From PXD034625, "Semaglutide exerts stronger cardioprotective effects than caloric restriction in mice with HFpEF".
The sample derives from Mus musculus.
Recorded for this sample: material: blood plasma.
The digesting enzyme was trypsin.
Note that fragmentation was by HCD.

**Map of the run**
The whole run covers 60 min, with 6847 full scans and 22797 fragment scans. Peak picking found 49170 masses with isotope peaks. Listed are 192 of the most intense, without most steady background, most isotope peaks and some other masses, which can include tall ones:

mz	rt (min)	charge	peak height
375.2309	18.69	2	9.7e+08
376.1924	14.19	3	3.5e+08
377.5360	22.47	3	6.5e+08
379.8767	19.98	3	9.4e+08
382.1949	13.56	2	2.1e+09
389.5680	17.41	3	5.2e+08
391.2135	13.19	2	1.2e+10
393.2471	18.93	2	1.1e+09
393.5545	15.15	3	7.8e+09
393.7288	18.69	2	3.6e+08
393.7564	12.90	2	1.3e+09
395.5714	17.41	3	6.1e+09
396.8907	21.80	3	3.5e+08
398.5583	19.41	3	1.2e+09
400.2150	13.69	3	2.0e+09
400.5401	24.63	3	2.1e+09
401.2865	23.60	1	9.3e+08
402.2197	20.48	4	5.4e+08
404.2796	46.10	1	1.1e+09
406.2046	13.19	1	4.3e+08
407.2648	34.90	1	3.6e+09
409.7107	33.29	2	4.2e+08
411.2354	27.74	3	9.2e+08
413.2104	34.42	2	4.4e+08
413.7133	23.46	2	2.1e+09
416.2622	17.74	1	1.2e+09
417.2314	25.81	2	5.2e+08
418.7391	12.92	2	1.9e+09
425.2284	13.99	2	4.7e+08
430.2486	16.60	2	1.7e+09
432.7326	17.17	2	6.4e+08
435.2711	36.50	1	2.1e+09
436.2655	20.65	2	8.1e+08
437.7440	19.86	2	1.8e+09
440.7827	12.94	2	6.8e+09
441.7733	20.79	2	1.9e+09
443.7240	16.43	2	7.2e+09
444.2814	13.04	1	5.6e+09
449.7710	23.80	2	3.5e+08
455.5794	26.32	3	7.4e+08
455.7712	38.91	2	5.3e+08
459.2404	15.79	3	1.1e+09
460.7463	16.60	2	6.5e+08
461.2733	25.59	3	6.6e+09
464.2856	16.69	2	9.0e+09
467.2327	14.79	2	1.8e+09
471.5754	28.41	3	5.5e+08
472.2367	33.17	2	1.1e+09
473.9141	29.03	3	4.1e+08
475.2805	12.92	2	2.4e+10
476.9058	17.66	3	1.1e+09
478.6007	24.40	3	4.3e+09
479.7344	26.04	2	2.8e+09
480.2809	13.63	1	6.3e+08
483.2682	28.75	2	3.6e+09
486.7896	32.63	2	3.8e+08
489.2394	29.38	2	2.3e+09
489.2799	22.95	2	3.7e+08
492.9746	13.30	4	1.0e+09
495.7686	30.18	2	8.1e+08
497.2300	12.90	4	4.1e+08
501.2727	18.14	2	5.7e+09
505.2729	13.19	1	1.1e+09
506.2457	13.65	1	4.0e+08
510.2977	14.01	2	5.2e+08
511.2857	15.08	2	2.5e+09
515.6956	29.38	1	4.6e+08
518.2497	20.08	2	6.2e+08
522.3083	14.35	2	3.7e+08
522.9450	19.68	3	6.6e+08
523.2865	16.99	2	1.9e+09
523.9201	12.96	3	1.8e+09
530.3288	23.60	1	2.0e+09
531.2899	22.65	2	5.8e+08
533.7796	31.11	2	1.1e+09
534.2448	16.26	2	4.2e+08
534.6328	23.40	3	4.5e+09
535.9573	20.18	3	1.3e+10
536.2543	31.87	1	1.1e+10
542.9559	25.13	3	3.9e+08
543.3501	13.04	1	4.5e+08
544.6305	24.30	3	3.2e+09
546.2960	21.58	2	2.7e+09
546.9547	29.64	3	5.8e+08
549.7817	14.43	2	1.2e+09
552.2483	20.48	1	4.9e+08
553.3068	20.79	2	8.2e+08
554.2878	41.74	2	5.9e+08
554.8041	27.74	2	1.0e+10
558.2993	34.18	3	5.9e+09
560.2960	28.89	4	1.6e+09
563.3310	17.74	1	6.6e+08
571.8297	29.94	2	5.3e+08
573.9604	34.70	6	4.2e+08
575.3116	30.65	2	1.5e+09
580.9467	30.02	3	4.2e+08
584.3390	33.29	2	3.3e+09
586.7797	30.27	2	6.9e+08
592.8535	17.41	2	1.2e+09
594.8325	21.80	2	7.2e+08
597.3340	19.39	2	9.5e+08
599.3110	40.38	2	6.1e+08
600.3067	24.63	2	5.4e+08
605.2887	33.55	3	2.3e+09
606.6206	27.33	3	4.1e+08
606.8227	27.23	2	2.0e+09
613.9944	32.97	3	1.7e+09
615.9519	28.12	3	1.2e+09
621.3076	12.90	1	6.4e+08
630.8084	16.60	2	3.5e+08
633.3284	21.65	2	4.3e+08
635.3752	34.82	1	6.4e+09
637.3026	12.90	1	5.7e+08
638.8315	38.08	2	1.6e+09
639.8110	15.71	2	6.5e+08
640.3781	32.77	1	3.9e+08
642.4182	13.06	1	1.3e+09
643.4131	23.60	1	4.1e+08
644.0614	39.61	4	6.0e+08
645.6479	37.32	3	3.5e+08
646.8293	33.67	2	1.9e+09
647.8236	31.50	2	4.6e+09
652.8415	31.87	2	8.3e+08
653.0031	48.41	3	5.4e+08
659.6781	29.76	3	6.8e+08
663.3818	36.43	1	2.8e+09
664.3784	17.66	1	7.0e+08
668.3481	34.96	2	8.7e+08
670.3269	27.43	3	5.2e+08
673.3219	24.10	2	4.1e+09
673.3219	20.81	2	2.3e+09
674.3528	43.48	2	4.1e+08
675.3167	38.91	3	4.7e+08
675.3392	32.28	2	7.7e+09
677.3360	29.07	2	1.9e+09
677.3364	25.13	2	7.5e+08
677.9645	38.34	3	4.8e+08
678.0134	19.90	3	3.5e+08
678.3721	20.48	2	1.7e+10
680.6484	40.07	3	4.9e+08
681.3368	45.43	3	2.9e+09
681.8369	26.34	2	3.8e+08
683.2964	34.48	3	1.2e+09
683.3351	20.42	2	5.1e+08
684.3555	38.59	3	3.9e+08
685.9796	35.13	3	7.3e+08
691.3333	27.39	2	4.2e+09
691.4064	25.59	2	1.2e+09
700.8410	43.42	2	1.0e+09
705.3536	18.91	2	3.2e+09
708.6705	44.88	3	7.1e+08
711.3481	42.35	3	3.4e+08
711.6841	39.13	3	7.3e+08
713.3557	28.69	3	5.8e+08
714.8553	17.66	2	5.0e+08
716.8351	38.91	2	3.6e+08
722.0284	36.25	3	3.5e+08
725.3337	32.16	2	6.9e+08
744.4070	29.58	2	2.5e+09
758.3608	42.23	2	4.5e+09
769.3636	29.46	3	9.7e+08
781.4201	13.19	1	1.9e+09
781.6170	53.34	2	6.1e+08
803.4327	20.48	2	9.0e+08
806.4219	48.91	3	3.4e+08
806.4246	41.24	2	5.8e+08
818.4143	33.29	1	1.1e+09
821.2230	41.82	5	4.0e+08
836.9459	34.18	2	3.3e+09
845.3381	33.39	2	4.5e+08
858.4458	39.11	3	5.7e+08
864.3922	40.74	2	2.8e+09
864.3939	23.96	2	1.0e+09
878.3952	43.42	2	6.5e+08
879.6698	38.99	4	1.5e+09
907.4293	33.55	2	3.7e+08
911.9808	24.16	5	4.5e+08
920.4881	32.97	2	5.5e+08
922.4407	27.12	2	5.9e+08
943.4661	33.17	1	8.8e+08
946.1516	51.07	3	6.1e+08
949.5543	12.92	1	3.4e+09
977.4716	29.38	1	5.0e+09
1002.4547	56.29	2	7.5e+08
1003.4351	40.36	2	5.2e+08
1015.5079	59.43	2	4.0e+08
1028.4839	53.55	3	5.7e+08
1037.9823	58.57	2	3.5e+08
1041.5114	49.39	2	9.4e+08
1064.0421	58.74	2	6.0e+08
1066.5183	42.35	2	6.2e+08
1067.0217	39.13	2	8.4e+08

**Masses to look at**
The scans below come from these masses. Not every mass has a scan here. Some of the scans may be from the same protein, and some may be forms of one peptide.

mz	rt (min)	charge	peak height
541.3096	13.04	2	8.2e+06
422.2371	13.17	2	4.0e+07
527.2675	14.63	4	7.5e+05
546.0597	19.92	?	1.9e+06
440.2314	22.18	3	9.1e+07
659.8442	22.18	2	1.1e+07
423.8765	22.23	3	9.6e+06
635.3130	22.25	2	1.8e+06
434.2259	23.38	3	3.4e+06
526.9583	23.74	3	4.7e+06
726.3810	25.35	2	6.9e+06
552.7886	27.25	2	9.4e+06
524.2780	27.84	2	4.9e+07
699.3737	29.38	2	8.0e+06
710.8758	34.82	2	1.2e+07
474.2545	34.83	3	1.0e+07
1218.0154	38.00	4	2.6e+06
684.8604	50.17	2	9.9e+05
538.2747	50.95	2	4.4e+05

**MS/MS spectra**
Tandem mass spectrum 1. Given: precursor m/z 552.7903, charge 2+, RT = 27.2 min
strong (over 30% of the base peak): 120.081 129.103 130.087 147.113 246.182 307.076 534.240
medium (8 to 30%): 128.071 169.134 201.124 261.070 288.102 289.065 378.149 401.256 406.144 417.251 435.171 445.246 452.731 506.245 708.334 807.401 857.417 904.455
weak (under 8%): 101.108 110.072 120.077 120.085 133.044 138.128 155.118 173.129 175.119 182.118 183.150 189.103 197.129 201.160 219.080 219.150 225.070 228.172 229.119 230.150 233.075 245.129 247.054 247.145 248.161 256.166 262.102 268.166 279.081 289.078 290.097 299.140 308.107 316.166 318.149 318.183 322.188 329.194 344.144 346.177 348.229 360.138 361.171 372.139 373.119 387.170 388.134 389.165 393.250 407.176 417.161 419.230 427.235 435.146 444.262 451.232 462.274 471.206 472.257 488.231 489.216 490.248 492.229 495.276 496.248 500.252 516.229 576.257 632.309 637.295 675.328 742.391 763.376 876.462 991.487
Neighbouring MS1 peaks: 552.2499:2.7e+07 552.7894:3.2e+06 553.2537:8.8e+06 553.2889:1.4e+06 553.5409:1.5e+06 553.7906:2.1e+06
Hits:
- LSPVAE[Carbamidomethyl]EFR	favoured
- LSPVAEE[Carbamidomethyl]FR	outside chance
Protein: Apolipoprotein A-I (Apoa1, Q00623), if the peptide is right
What each peak is, assuming the first: immonium F (120.081), a2 (173.129), y1 (175.119), b2 (201.124), y2 (322.188), y3 (451.232), y7^2 (452.731), y8^2 (496.248), y4 (637.295), y5 (708.334), y6 (807.401), y7 (904.455), y8 (991.487)

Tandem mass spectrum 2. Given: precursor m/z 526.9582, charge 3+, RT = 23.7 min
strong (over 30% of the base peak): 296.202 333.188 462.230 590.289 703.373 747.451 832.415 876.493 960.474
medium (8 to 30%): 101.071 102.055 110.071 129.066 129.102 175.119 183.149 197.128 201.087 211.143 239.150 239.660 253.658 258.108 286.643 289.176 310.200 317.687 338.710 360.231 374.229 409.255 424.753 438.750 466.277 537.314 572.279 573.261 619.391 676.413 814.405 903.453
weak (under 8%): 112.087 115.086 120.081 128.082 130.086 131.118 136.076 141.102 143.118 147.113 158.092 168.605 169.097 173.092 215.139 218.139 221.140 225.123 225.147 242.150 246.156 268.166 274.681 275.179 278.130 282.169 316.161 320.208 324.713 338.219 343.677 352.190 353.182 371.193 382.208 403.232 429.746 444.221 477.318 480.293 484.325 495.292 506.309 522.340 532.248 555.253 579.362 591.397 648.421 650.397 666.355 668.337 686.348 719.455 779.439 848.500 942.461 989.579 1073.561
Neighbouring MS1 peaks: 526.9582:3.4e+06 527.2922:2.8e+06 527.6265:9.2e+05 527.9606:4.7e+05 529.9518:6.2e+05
Hits: none found

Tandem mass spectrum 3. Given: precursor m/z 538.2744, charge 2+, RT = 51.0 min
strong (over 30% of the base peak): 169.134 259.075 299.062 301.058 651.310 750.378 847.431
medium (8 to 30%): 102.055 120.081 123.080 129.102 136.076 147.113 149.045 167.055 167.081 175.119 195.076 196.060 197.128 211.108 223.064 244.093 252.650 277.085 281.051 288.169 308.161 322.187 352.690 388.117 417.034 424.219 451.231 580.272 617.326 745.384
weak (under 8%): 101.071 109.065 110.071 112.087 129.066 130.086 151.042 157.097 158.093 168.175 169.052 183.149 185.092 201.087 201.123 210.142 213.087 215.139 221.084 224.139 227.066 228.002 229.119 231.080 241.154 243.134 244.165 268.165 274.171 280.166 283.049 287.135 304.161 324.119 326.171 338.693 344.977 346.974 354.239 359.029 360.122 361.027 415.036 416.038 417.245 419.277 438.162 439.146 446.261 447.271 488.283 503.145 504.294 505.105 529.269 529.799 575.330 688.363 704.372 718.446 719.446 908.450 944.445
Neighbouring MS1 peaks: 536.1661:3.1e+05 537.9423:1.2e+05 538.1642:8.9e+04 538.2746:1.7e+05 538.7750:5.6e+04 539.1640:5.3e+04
Hits:
- LS[Formyl]PVAEEFR	uncertain
- [Formyl]-LSPVAEEFR	outside chance
Protein: Apolipoprotein A-I (Apoa1, Q00623)
What each peak is, assuming the first: immonium E (102.055), immonium R-NH3 (112.087), immonium F (120.081), y1-NH3 (158.093), y1 (175.119), a2 (201.123), b2-H2O (211.108), b2 (229.119), int. PVA (268.165), b3-H2O (308.161), y2 (322.187), b3 (326.171), y7^2 (424.219), y3 (451.231), parent-H2O^2 (529.269), y4 (580.272), y5 (651.310), y6 (750.378), y7 (847.431), y8-H2O (944.445)

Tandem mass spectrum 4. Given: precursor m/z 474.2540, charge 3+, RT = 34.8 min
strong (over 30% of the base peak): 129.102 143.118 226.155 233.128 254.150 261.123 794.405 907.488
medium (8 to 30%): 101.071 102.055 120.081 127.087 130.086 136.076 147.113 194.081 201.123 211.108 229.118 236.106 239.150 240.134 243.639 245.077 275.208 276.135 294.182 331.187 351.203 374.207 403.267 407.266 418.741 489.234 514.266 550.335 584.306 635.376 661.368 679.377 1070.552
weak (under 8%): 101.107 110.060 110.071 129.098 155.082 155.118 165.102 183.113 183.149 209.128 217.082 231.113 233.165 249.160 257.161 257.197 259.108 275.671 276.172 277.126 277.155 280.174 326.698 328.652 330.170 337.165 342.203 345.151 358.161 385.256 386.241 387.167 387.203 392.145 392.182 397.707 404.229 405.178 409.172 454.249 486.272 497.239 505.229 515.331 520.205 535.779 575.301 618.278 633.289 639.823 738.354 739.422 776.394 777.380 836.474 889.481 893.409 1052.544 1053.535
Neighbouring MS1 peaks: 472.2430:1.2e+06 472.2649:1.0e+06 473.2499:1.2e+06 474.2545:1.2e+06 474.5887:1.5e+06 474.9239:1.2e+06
Hits:
- [Delta:H(2)C(2)]-VQPYLDEFQKK	probable
Protein: Apolipoprotein A-I (Apoa1, Q00623)
What each peak is: immonium Q (101.071), immonium K (101.107), immonium E (102.055), immonium F (120.081), y1-H2O (129.102), y1-NH3 (130.086), immonium Y (136.076), y1 (147.113), int. LD-CO (201.123), int. DE-CO (217.082), a2 (226.155), int. LD (229.118), int. PY-CO (233.128), int. DE (245.077), int. YL-CO (249.160), b2 (254.150), int. QK (257.161), y2-H2O (257.197), int. PY (261.123), y2 (275.208), y4^2 (275.671), int. FQ (276.135), int. YL (277.155), y5-H2O^2 (331.187), b3 (351.203), int. LDE (358.161), int. PYL (374.207), y3-H2O (385.256), y3-NH3 (386.241), int. EFQ-H2O (387.167), int. DEF (392.145), int. YLD (392.182), y6^2 (397.707), y3 (403.267), int. FQK (404.229), int. EFQ (405.178), y7^2 (454.249), a4 (486.272), int. PYLD (489.234), b4-NH3 (497.239), int. LDEF (505.229), b4 (514.266), int. DEFQ (520.205), y8^2 (535.779), y4 (550.335), y9-H2O^2 (575.301), y9^2 (584.306), int. PYLDE (618.278), y10-NH3^2 (639.823), y5-H2O (661.368), y5 (679.377), y6-H2O (776.394), y6-NH3 (777.380), y6 (794.405), y7-H2O (889.481), y7 (907.488), y8-H2O (1052.544), y8-NH3 (1053.535), y8 (1070.552)

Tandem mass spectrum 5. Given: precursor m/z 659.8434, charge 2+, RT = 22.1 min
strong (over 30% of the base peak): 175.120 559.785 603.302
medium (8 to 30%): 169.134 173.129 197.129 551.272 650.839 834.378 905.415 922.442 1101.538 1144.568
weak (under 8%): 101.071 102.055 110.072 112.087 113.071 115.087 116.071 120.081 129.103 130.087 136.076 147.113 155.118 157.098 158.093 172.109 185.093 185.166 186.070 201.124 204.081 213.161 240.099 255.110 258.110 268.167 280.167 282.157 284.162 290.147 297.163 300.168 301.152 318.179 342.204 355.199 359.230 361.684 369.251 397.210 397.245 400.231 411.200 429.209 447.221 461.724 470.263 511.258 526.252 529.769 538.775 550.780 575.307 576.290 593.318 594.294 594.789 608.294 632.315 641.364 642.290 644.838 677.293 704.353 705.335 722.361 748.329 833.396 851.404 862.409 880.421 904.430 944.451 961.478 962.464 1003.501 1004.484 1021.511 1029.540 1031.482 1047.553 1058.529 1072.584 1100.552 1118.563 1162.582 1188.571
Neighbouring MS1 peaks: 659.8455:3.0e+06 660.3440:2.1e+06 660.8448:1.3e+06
Hits:
- LSPVAEEFRDR	secure
Protein: Apolipoprotein A-I (Apoa1, Q00623)
What each peak is: immonium E (102.055), immonium R-NH3 (112.087), immonium F (120.081), int. SP-CO (157.098), y1-NH3 (158.093), int. PV-CO (169.134), a2 (173.129), y1 (175.120), int. SP (185.093), int. PV (197.129), b2 (201.124), int. PVA (268.167), b3-H2O (280.167), int. SPV (284.162), y2 (290.147), int. SPVA (355.199), y5^2 (361.684), a4 (369.251), int. PVAE (397.210), b4 (397.245), y7^2 (461.724), y8^2 (511.258), int. PVAEE (526.252), y9-H2O^2 (550.780), y9-NH3^2 (551.272), y9^2 (559.785), y4-H2O (575.307), y4-NH3 (576.290), y4 (593.318), y10-H2O^2 (594.294), y10-NH3^2 (594.789), y10^2 (603.302), parent-H2O^2 (650.839), y5-H2O (704.353), y5-NH3 (705.335), y5 (722.361), y6-H2O (833.396), y6-NH3 (834.378), y6 (851.404), y7-H2O (904.430), y7-NH3 (905.415), y7 (922.442), y8-H2O (1003.501), y8-NH3 (1004.484), y8 (1021.511), b9 (1029.540), y9-H2O (1100.552), y9-NH3 (1101.538), y9 (1118.563), b10 (1144.568), y10-NH3 (1188.571)

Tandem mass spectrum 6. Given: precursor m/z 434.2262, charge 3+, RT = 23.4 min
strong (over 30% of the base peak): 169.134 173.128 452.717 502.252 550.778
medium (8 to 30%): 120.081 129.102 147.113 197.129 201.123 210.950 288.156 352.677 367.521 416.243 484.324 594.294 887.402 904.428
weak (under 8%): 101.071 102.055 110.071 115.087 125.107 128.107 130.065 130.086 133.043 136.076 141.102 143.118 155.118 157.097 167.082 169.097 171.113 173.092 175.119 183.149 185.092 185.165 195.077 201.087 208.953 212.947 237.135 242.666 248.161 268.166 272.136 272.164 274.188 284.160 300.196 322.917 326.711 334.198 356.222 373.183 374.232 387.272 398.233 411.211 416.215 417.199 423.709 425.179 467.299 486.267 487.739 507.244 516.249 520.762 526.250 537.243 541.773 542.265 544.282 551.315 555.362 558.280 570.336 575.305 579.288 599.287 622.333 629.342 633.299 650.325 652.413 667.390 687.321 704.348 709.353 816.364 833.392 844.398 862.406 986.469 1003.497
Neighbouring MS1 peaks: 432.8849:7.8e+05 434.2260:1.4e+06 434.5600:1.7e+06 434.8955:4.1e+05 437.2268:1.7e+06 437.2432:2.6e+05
Compared with scan 5, this peptide measures about 18.02 Da lighter. Shared peaks include that scan's b2 and y1. Shifted by that mass, divided by the ion's charge: scan 5's y2 to 272.136, y4 to 575.305, y5 to 704.348, y5^2 to 352.677, y6 to 833.392.
Hits:
- LSPVAEEFRD[Dehydrated]R	probable
Protein: Apolipoprotein A-I (Apoa1, Q00623)
What each peak is: immonium E (102.055), immonium F (120.081), int. VA-CO (143.118), int. SP-CO (157.097), int. SP-H2O (167.082), int. PV-CO (169.134), int. VA (171.113), int. AE-CO (173.092), a2 (173.128), y1 (175.119), int. SP (185.092), int. PV (197.129), int. AE (201.087), b2 (201.123), int. PVA (268.166), y2 (272.136), int. SPV (284.160), y4^2 (288.156), y5^2 (352.677), y9^3 (367.521), y3-NH3 (411.211), y6^2 (417.199), y7^2 (452.717), y8^2 (502.252), int. PVAEE (526.250), y9-H2O^2 (541.773), y9-NH3^2 (542.265), y9^2 (550.778), y4-NH3 (558.280), y4 (575.305), y10^2 (594.294), y5-NH3 (687.321), y5 (704.348), y6-NH3 (816.364), y6 (833.392), y7-NH3 (887.402), y7 (904.428), y8-NH3 (986.469), y8 (1003.497)

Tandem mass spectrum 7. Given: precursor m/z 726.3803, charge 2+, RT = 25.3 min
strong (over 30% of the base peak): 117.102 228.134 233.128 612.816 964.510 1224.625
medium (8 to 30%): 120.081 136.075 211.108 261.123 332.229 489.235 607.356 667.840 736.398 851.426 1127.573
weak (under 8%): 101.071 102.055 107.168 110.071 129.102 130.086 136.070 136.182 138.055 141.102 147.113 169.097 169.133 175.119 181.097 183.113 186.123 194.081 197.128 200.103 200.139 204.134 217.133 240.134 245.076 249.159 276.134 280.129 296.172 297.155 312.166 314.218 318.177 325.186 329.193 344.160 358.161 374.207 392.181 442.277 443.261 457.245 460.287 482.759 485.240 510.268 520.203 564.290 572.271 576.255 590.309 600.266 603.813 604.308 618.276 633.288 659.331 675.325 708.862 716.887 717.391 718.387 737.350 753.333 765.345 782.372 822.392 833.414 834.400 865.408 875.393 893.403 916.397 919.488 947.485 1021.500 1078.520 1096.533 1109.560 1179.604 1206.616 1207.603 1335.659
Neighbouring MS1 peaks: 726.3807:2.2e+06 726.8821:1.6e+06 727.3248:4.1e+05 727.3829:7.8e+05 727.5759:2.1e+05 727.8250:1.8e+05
Hits:
- VQPYLDEFQK[Carbamidomethyl]K	favoured
Protein: Apolipoprotein A-I (Apoa1, Q00623), if the peptide is right
What each peak is: immonium Q (101.071), immonium E (102.055), immonium F (120.081), y1-H2O (129.102), y1-NH3 (130.086), immonium Y (136.075), y1 (147.113), a2 (200.139), b2-NH3 (211.108), b2 (228.134), int. PY-CO (233.128), int. DE (245.076), int. PY (261.123), int. FQ (276.134), y2-H2O (314.218), b3 (325.186), y2 (332.229), int. LDE (358.161), int. PYL (374.207), int. YLD (392.181), y3-H2O (442.277), y3-NH3 (443.261), y3 (460.287), y7^2 (482.759), int. PYLD (489.235), int. DEFQ (520.203), y8^2 (564.290), y9-H2O^2 (603.813), y9-NH3^2 (604.308), y4 (607.356), y9^2 (612.816), int. PYLDE (618.276), y10-H2O^2 (667.840), y5-H2O (718.387), y5 (736.398), int. PYLDEF (765.345), y6-H2O (833.414), y6-NH3 (834.400), y6 (851.426), y7-NH3 (947.485), y7 (964.510), y8-H2O (1109.560), y8 (1127.573), y9-H2O (1206.616), y9-NH3 (1207.603), y9 (1224.625), y10-NH3 (1335.659)

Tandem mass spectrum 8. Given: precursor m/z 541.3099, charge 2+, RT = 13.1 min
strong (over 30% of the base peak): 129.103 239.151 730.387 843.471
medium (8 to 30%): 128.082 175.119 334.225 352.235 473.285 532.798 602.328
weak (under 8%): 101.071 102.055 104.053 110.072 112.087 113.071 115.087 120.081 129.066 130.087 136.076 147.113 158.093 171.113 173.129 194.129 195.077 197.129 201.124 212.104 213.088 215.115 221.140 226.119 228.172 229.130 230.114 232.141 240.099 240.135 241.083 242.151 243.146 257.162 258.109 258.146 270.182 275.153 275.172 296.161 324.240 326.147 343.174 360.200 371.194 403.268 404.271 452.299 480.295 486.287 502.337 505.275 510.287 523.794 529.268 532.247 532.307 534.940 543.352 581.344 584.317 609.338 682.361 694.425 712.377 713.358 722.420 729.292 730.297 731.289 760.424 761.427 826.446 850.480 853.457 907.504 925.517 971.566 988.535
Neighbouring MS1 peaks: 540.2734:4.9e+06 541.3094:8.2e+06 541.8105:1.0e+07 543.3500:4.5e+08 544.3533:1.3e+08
Hits: unassigned

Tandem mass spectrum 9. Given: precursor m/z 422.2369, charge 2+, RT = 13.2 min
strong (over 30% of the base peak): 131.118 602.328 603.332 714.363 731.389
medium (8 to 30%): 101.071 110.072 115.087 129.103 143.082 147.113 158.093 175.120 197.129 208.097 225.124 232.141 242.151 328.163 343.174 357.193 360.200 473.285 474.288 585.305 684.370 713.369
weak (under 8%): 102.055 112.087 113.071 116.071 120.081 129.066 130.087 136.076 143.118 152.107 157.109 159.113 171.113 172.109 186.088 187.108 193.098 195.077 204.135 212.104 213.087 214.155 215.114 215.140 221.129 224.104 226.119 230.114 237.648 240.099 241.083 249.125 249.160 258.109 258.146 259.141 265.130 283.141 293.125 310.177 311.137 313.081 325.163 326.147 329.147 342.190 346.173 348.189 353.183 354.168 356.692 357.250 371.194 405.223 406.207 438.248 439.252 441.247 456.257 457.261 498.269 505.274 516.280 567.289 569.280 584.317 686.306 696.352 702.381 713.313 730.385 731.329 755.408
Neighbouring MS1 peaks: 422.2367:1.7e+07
Hits:
- LQELQGR	probable
- LQEIQGR	outside chance
Protein: Apolipoprotein A-I (Apoa1, Q00623) (or a close relative)
What each peak is, assuming the first: immonium Q (101.071), immonium E (102.055), immonium R-NH3 (112.087), y1-H2O (157.109), y1-NH3 (158.093), y1 (175.120), a2 (214.155), y2-NH3 (215.114), b2-NH3 (225.124), y2 (232.141), b2 (242.151), y3-H2O (342.190), y3-NH3 (343.174), b3-H2O (353.183), b3-NH3 (354.168), y6-H2O^2 (356.692), y3 (360.200), b3 (371.194), y4-NH3 (456.257), y4 (473.285), y5-H2O (584.317), y5-NH3 (585.305), y5 (602.328), y6 (730.385)

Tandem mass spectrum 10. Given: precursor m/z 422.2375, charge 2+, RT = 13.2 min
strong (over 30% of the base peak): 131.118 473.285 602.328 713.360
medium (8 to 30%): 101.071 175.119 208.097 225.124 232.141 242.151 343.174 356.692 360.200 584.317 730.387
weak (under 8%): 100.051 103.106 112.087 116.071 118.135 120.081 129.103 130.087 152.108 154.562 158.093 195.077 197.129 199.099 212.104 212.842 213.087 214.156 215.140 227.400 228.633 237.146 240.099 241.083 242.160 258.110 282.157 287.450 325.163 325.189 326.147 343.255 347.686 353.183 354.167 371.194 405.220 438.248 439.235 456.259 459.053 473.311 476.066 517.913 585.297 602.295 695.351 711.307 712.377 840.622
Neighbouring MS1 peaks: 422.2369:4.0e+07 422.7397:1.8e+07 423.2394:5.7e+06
The same precursor as scan 9 and at about the same time. Shared peaks include that scan's b2, b3, y1, y2, y3, y4, y5 and y6.
Hits:
- LQELQGR	probable
- LQEIQGR	outside chance
Protein: Apolipoprotein A-I (Apoa1, Q00623) (or a close relative)
What each peak is, assuming the first: immonium Q (101.071), immonium R-NH3 (112.087), y1-NH3 (158.093), y1 (175.119), a2 (214.156), b2-NH3 (225.124), y4-NH3^2 (228.633), y2 (232.141), y4^2 (237.146), int. QE-H2O (240.099), b2 (242.151), int. QE (258.110), y3-NH3 (343.174), b3-H2O (353.183), b3-NH3 (354.167), y6-H2O^2 (356.692), y3 (360.200), b3 (371.194), y4-NH3 (456.259), y4 (473.285), y5-H2O (584.317), y5-NH3 (585.297), y5 (602.328), y6-H2O (712.377), y6-NH3 (713.360), y6 (730.387)

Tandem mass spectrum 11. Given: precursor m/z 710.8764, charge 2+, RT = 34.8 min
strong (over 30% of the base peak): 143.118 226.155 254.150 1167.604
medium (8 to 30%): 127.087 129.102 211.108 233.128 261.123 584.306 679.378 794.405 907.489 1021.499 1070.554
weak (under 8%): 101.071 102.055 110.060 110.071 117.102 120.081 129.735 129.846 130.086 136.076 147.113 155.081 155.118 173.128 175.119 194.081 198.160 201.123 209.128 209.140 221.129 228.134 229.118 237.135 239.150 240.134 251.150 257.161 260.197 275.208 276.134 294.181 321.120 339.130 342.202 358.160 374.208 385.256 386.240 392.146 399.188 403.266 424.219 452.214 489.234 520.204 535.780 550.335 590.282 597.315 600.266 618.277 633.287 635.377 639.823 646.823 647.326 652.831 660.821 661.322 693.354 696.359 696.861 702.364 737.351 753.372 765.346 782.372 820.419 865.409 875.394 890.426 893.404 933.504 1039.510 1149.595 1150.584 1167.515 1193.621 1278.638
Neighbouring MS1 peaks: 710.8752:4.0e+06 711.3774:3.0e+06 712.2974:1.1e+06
The same neutral mass as scan 4, at another charge and at about the same time. The peaks in common include scan 4's y3, y4, y5, y6, y7, y8, y8^2 and y9^2.
Hits:
- [Delta:H(2)C(2)]-VQPYLDEFQKK	probable
Protein: Apolipoprotein A-I (Apoa1, Q00623)
What each peak is: immonium Q (101.071), immonium E (102.055), immonium F (120.081), y1-H2O (129.102), y1-NH3 (130.086), immonium Y (136.076), y1 (147.113), int. LD-CO (201.123), a2 (226.155), int. LD (229.118), int. PY-CO (233.128), b2 (254.150), int. QK (257.161), int. PY (261.123), y2 (275.208), int. FQ (276.134), int. LDE (358.160), int. PYL (374.208), y3-H2O (385.256), y3-NH3 (386.240), int. DEF (392.146), y3 (403.266), int. PYLD (489.234), int. DEFQ (520.204), y8^2 (535.780), y4 (550.335), y9^2 (584.306), int. PYLDE (618.277), y10-NH3^2 (639.823), y5 (679.378), parent-NH3^2 (702.364), int. PYLDEF (765.346), y6 (794.405), y7 (907.489), y8 (1070.554), y9-H2O (1149.595), y9-NH3 (1150.584), y9 (1167.604), y10-NH3 (1278.638)

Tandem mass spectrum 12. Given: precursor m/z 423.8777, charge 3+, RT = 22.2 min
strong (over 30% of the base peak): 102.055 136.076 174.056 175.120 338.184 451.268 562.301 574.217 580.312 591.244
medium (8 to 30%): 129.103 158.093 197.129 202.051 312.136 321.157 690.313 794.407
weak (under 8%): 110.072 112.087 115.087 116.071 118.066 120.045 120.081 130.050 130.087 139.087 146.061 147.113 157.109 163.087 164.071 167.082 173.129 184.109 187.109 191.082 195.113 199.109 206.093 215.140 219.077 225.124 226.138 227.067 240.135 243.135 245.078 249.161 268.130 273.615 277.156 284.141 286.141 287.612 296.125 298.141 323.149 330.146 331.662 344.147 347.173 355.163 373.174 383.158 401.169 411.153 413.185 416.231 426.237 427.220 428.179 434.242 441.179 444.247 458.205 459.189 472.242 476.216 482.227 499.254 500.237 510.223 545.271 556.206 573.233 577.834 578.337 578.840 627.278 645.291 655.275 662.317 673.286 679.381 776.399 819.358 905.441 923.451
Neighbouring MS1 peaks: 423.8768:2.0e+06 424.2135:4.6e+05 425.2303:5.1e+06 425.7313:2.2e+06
Hits:
- W[Dioxidation]KEDVELYR	probable
Protein: Apolipoprotein A-I (Apoa1, Q00623)
What each peak is: immonium E (102.055), immonium R-NH3 (112.087), immonium Y (136.076), y1-H2O (157.109), y1-NH3 (158.093), y1 (175.120), a1 (191.082), int. EL-CO (215.140), int. EL-H2O (225.124), y3^2 (226.138), int. ED-H2O (227.067), int. EL (243.135), int. ED (245.078), int. LY-CO (249.161), int. LY (277.156), b4-NH3^2 (287.612), b4^2 (296.125), y2-NH3 (321.157), b2-NH3 (330.146), y2 (338.184), int. EDV (344.147), b2 (347.173), int. KED-H2O (355.163), int. KED (373.174), y3-NH3 (434.242), y3 (451.268), b3-H2O (458.205), b3-NH3 (459.189), int. KEDV (472.242), b3 (476.216), y4-H2O (562.301), b4-H2O (573.233), b4-NH3 (574.217), y4 (580.312), b4 (591.244), a5 (662.317), b5-NH3 (673.286), y5 (679.381), b5 (690.313), y6-H2O (776.399), y6 (794.407), b6 (819.358), y7-H2O (905.441), y7 (923.451)

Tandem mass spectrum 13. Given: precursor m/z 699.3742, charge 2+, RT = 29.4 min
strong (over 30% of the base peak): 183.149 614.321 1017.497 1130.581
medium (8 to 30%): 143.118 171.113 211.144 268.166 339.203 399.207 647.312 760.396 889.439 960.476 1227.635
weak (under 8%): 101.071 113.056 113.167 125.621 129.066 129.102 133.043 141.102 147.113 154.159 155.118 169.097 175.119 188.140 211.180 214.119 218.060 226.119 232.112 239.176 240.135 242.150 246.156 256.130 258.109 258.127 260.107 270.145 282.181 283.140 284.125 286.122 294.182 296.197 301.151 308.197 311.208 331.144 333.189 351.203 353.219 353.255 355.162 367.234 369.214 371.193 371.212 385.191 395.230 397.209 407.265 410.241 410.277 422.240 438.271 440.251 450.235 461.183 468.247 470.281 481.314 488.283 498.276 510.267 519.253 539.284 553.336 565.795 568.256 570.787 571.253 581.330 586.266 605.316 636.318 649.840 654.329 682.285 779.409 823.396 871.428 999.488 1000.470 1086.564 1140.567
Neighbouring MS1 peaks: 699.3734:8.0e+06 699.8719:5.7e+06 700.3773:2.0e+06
Hits:
- VAPLGAELQE[Carbamidomethyl]SAR	probable
Protein: Apolipoprotein A-I (Apoa1, Q00623)
What each peak is: immonium Q (101.071), int. GA (129.066), int. AP-CO (141.102), a2 (143.118), int. AP (169.097), b2 (171.113), y1 (175.119), int. PL-CO (183.149), int. PL (211.144), int. LQ (242.150), y2 (246.156), int. GAE (258.109), b3 (268.166), int. APL (282.181), y3 (333.189), int. APLG (339.203), int. ELQ (371.193), a5 (410.277), b5 (438.271), int. PLGAE (468.247), y4 (519.253), y10^2 (565.795), int. PLGAEL (581.330), y11-H2O^2 (605.316), y11^2 (614.321), y5 (647.312), y12^2 (649.840), y6 (760.396), y7-H2O (871.428), y7 (889.439), y8 (960.476), y9-H2O (999.488), y9-NH3 (1000.470), y9 (1017.497), y10 (1130.581), y11 (1227.635)

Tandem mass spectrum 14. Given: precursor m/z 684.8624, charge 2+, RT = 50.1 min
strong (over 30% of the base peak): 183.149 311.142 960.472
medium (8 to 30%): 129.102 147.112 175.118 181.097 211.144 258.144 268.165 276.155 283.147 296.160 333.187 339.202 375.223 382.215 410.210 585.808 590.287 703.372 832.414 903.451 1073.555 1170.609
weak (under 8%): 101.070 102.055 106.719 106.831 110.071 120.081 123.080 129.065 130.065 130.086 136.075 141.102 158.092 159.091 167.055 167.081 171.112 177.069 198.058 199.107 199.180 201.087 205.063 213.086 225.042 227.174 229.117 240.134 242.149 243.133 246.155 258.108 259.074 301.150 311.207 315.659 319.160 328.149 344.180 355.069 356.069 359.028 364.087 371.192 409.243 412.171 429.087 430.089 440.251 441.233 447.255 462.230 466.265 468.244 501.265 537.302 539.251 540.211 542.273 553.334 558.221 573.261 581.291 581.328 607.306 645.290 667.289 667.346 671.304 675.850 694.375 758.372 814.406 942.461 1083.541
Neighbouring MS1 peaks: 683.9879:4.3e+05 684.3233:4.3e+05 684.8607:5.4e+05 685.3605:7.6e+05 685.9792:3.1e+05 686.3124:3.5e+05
Relative to scan 13, this peptide measures about 29.02 Da lighter. The peaks in common include scan 13's y1, y2 and y3. Moved by the same mass: that scan's b5 to 409.243 (b4 here).
Hits:
- [Formyl]-VAPLGAELQESAR	probable
Protein: Apolipoprotein A-I (Apoa1, Q00623)
What each peak is: immonium Q (101.070), immonium E (102.055), int. GA (129.065), y1-NH3 (158.092), a2 (171.112), y1 (175.118), b2-H2O (181.097), int. PL-CO (183.149), b2 (199.107), int. AE (201.087), int. PL (211.144), int. LQ (242.149), int. EL (243.133), y2 (246.155), int. QE (258.108), a3 (268.165), b3 (296.160), y3 (333.187), int. APLG (339.202), int. ELQ (371.192), b4 (409.243), y4 (462.230), b5 (466.265), int. PLGAE (468.244), b6 (537.302), y5-NH3 (573.261), int. PLGAEL (581.328), y11^2 (585.808), y5 (590.287), parent-H2O^2 (675.850), y6 (703.372), y7-H2O (814.406), y7 (832.414), y8 (903.451), y9-H2O (942.461), y9 (960.472), y10 (1073.555), y11 (1170.609)

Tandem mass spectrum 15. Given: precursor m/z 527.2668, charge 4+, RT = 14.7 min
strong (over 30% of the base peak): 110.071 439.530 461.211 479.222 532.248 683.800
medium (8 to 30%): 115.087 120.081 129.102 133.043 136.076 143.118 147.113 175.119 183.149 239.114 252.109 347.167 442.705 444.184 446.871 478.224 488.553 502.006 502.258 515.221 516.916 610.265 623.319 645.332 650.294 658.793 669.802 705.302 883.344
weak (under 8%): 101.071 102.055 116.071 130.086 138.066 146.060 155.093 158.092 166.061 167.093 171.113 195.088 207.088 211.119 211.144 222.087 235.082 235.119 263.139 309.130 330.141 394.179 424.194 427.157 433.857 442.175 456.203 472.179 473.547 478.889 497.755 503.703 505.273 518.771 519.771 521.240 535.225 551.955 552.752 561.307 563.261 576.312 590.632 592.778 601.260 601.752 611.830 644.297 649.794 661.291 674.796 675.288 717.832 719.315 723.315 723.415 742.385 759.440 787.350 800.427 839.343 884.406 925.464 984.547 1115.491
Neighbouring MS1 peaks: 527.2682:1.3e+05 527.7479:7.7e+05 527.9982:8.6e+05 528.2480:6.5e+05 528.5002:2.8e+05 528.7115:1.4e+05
Hits:
- THVDSLRTQLAPHSEQMR	secure
Protein: Apolipoprotein A-I (Apoa1, Q00623)
What each peak is: immonium Q (101.071), immonium E (102.055), immonium H (110.071), y1-NH3 (158.092), y1 (175.119), a2 (211.119), b2 (239.114), y6^2 (394.179), y7^2 (442.705), y8^2 (478.224), y17^4 (502.006), y17^4 13C (502.258), b9^2 (519.771), y14^3 (551.955), y4 (563.261), b10^2 (576.312), b11^2 (611.830), y16^3 (623.319), y5 (650.294), y6 (787.350), y7 (884.406), y16-H2O^2 (925.464)

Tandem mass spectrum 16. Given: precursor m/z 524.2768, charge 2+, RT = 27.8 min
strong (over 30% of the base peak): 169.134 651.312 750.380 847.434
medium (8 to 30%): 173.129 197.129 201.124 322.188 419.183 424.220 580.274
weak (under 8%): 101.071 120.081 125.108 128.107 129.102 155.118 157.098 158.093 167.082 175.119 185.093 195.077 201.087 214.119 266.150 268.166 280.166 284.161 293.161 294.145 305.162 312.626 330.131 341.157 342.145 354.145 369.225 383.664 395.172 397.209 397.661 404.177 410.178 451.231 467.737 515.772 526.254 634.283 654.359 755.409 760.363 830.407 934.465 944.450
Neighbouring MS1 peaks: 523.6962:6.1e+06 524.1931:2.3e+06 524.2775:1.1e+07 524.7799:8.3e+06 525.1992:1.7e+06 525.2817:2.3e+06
Compared with scan 5, the neutral mass is about 271.13 Da lighter. The peaks in common include that scan's b2 and y1. Moved by the same mass: that scan's y4 to 322.188 (y2 here), y5 to 451.231 (y3 here), y6 to 580.274 (y4 here), y7 to 651.312 (y5 here), y8 to 750.380 (y6 here).
Hits:
- LSPVAEEFR	secure
Protein: Apolipoprotein A-I (Apoa1, Q00623)
What each peak is: immonium F (120.081), int. SP-CO (157.098), y1-NH3 (158.093), int. SP-H2O (167.082), int. PV-CO (169.134), a2 (173.129), y1 (175.119), int. SP (185.093), int. PV (197.129), int. AE (201.087), b2 (201.124), int. SPV-H2O (266.150), int. PVA (268.166), b3-H2O (280.166), int. SPV (284.161), y2-NH3 (305.162), y2 (322.188), int. AEE (330.131), int. PVAE (397.209), y7^2 (424.220), y3 (451.231), y8^2 (467.737), int. PVAEE (526.254), y4 (580.274), y5-NH3 (634.283), y5 (651.312), y6 (750.380), y7-NH3 (830.407), y7 (847.434), y8 (934.465)

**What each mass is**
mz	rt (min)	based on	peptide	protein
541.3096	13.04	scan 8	not assigned	-
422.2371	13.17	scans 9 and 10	LQELQGR	Apoa1 (or a close relative)
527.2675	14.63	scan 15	THVDSLRTQLAPHSEQMR	Apoa1
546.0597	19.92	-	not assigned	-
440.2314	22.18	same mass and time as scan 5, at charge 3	LSPVAEEFRDR	Apoa1
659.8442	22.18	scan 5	LSPVAEEFRDR	Apoa1
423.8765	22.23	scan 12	W[Dioxidation]KEDVELYR	Apoa1
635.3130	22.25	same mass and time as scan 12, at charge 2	W[Dioxidation]KEDVELYR	Apoa1
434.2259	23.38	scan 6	LSPVAEEFRD[Dehydrated]R	Apoa1
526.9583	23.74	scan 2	not assigned	-
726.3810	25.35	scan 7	VQPYLDEFQK[Carbamidomethyl]K (uncertain)	Apoa1, if the peptide is right
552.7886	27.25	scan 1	LSPVAE[Carbamidomethyl]EFR (uncertain)	Apoa1, if the peptide is right
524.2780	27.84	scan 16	LSPVAEEFR	Apoa1
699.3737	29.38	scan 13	VAPLGAELQE[Carbamidomethyl]SAR	Apoa1
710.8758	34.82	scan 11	[Delta:H(2)C(2)]-VQPYLDEFQKK	Apoa1
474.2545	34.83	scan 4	[Delta:H(2)C(2)]-VQPYLDEFQKK	Apoa1
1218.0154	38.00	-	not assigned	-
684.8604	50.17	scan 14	[Formyl]-VAPLGAELQESAR	Apoa1
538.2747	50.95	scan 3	LS[Formyl]PVAEEFR (site uncertain)	Apoa1

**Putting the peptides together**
- Scans 3, 4, 5, 6, 9, 10, 11, 12, 13, 14, 15 and 16: 7 peptides of Apolipoprotein A-I (Apoa1, Q00623). These scans cover residues 120-139, 142-154, 157-174 and 177-194 of its 264 residues. 1 of the peptides could also come from a close relative. Scans 1 and 7 may belong here too.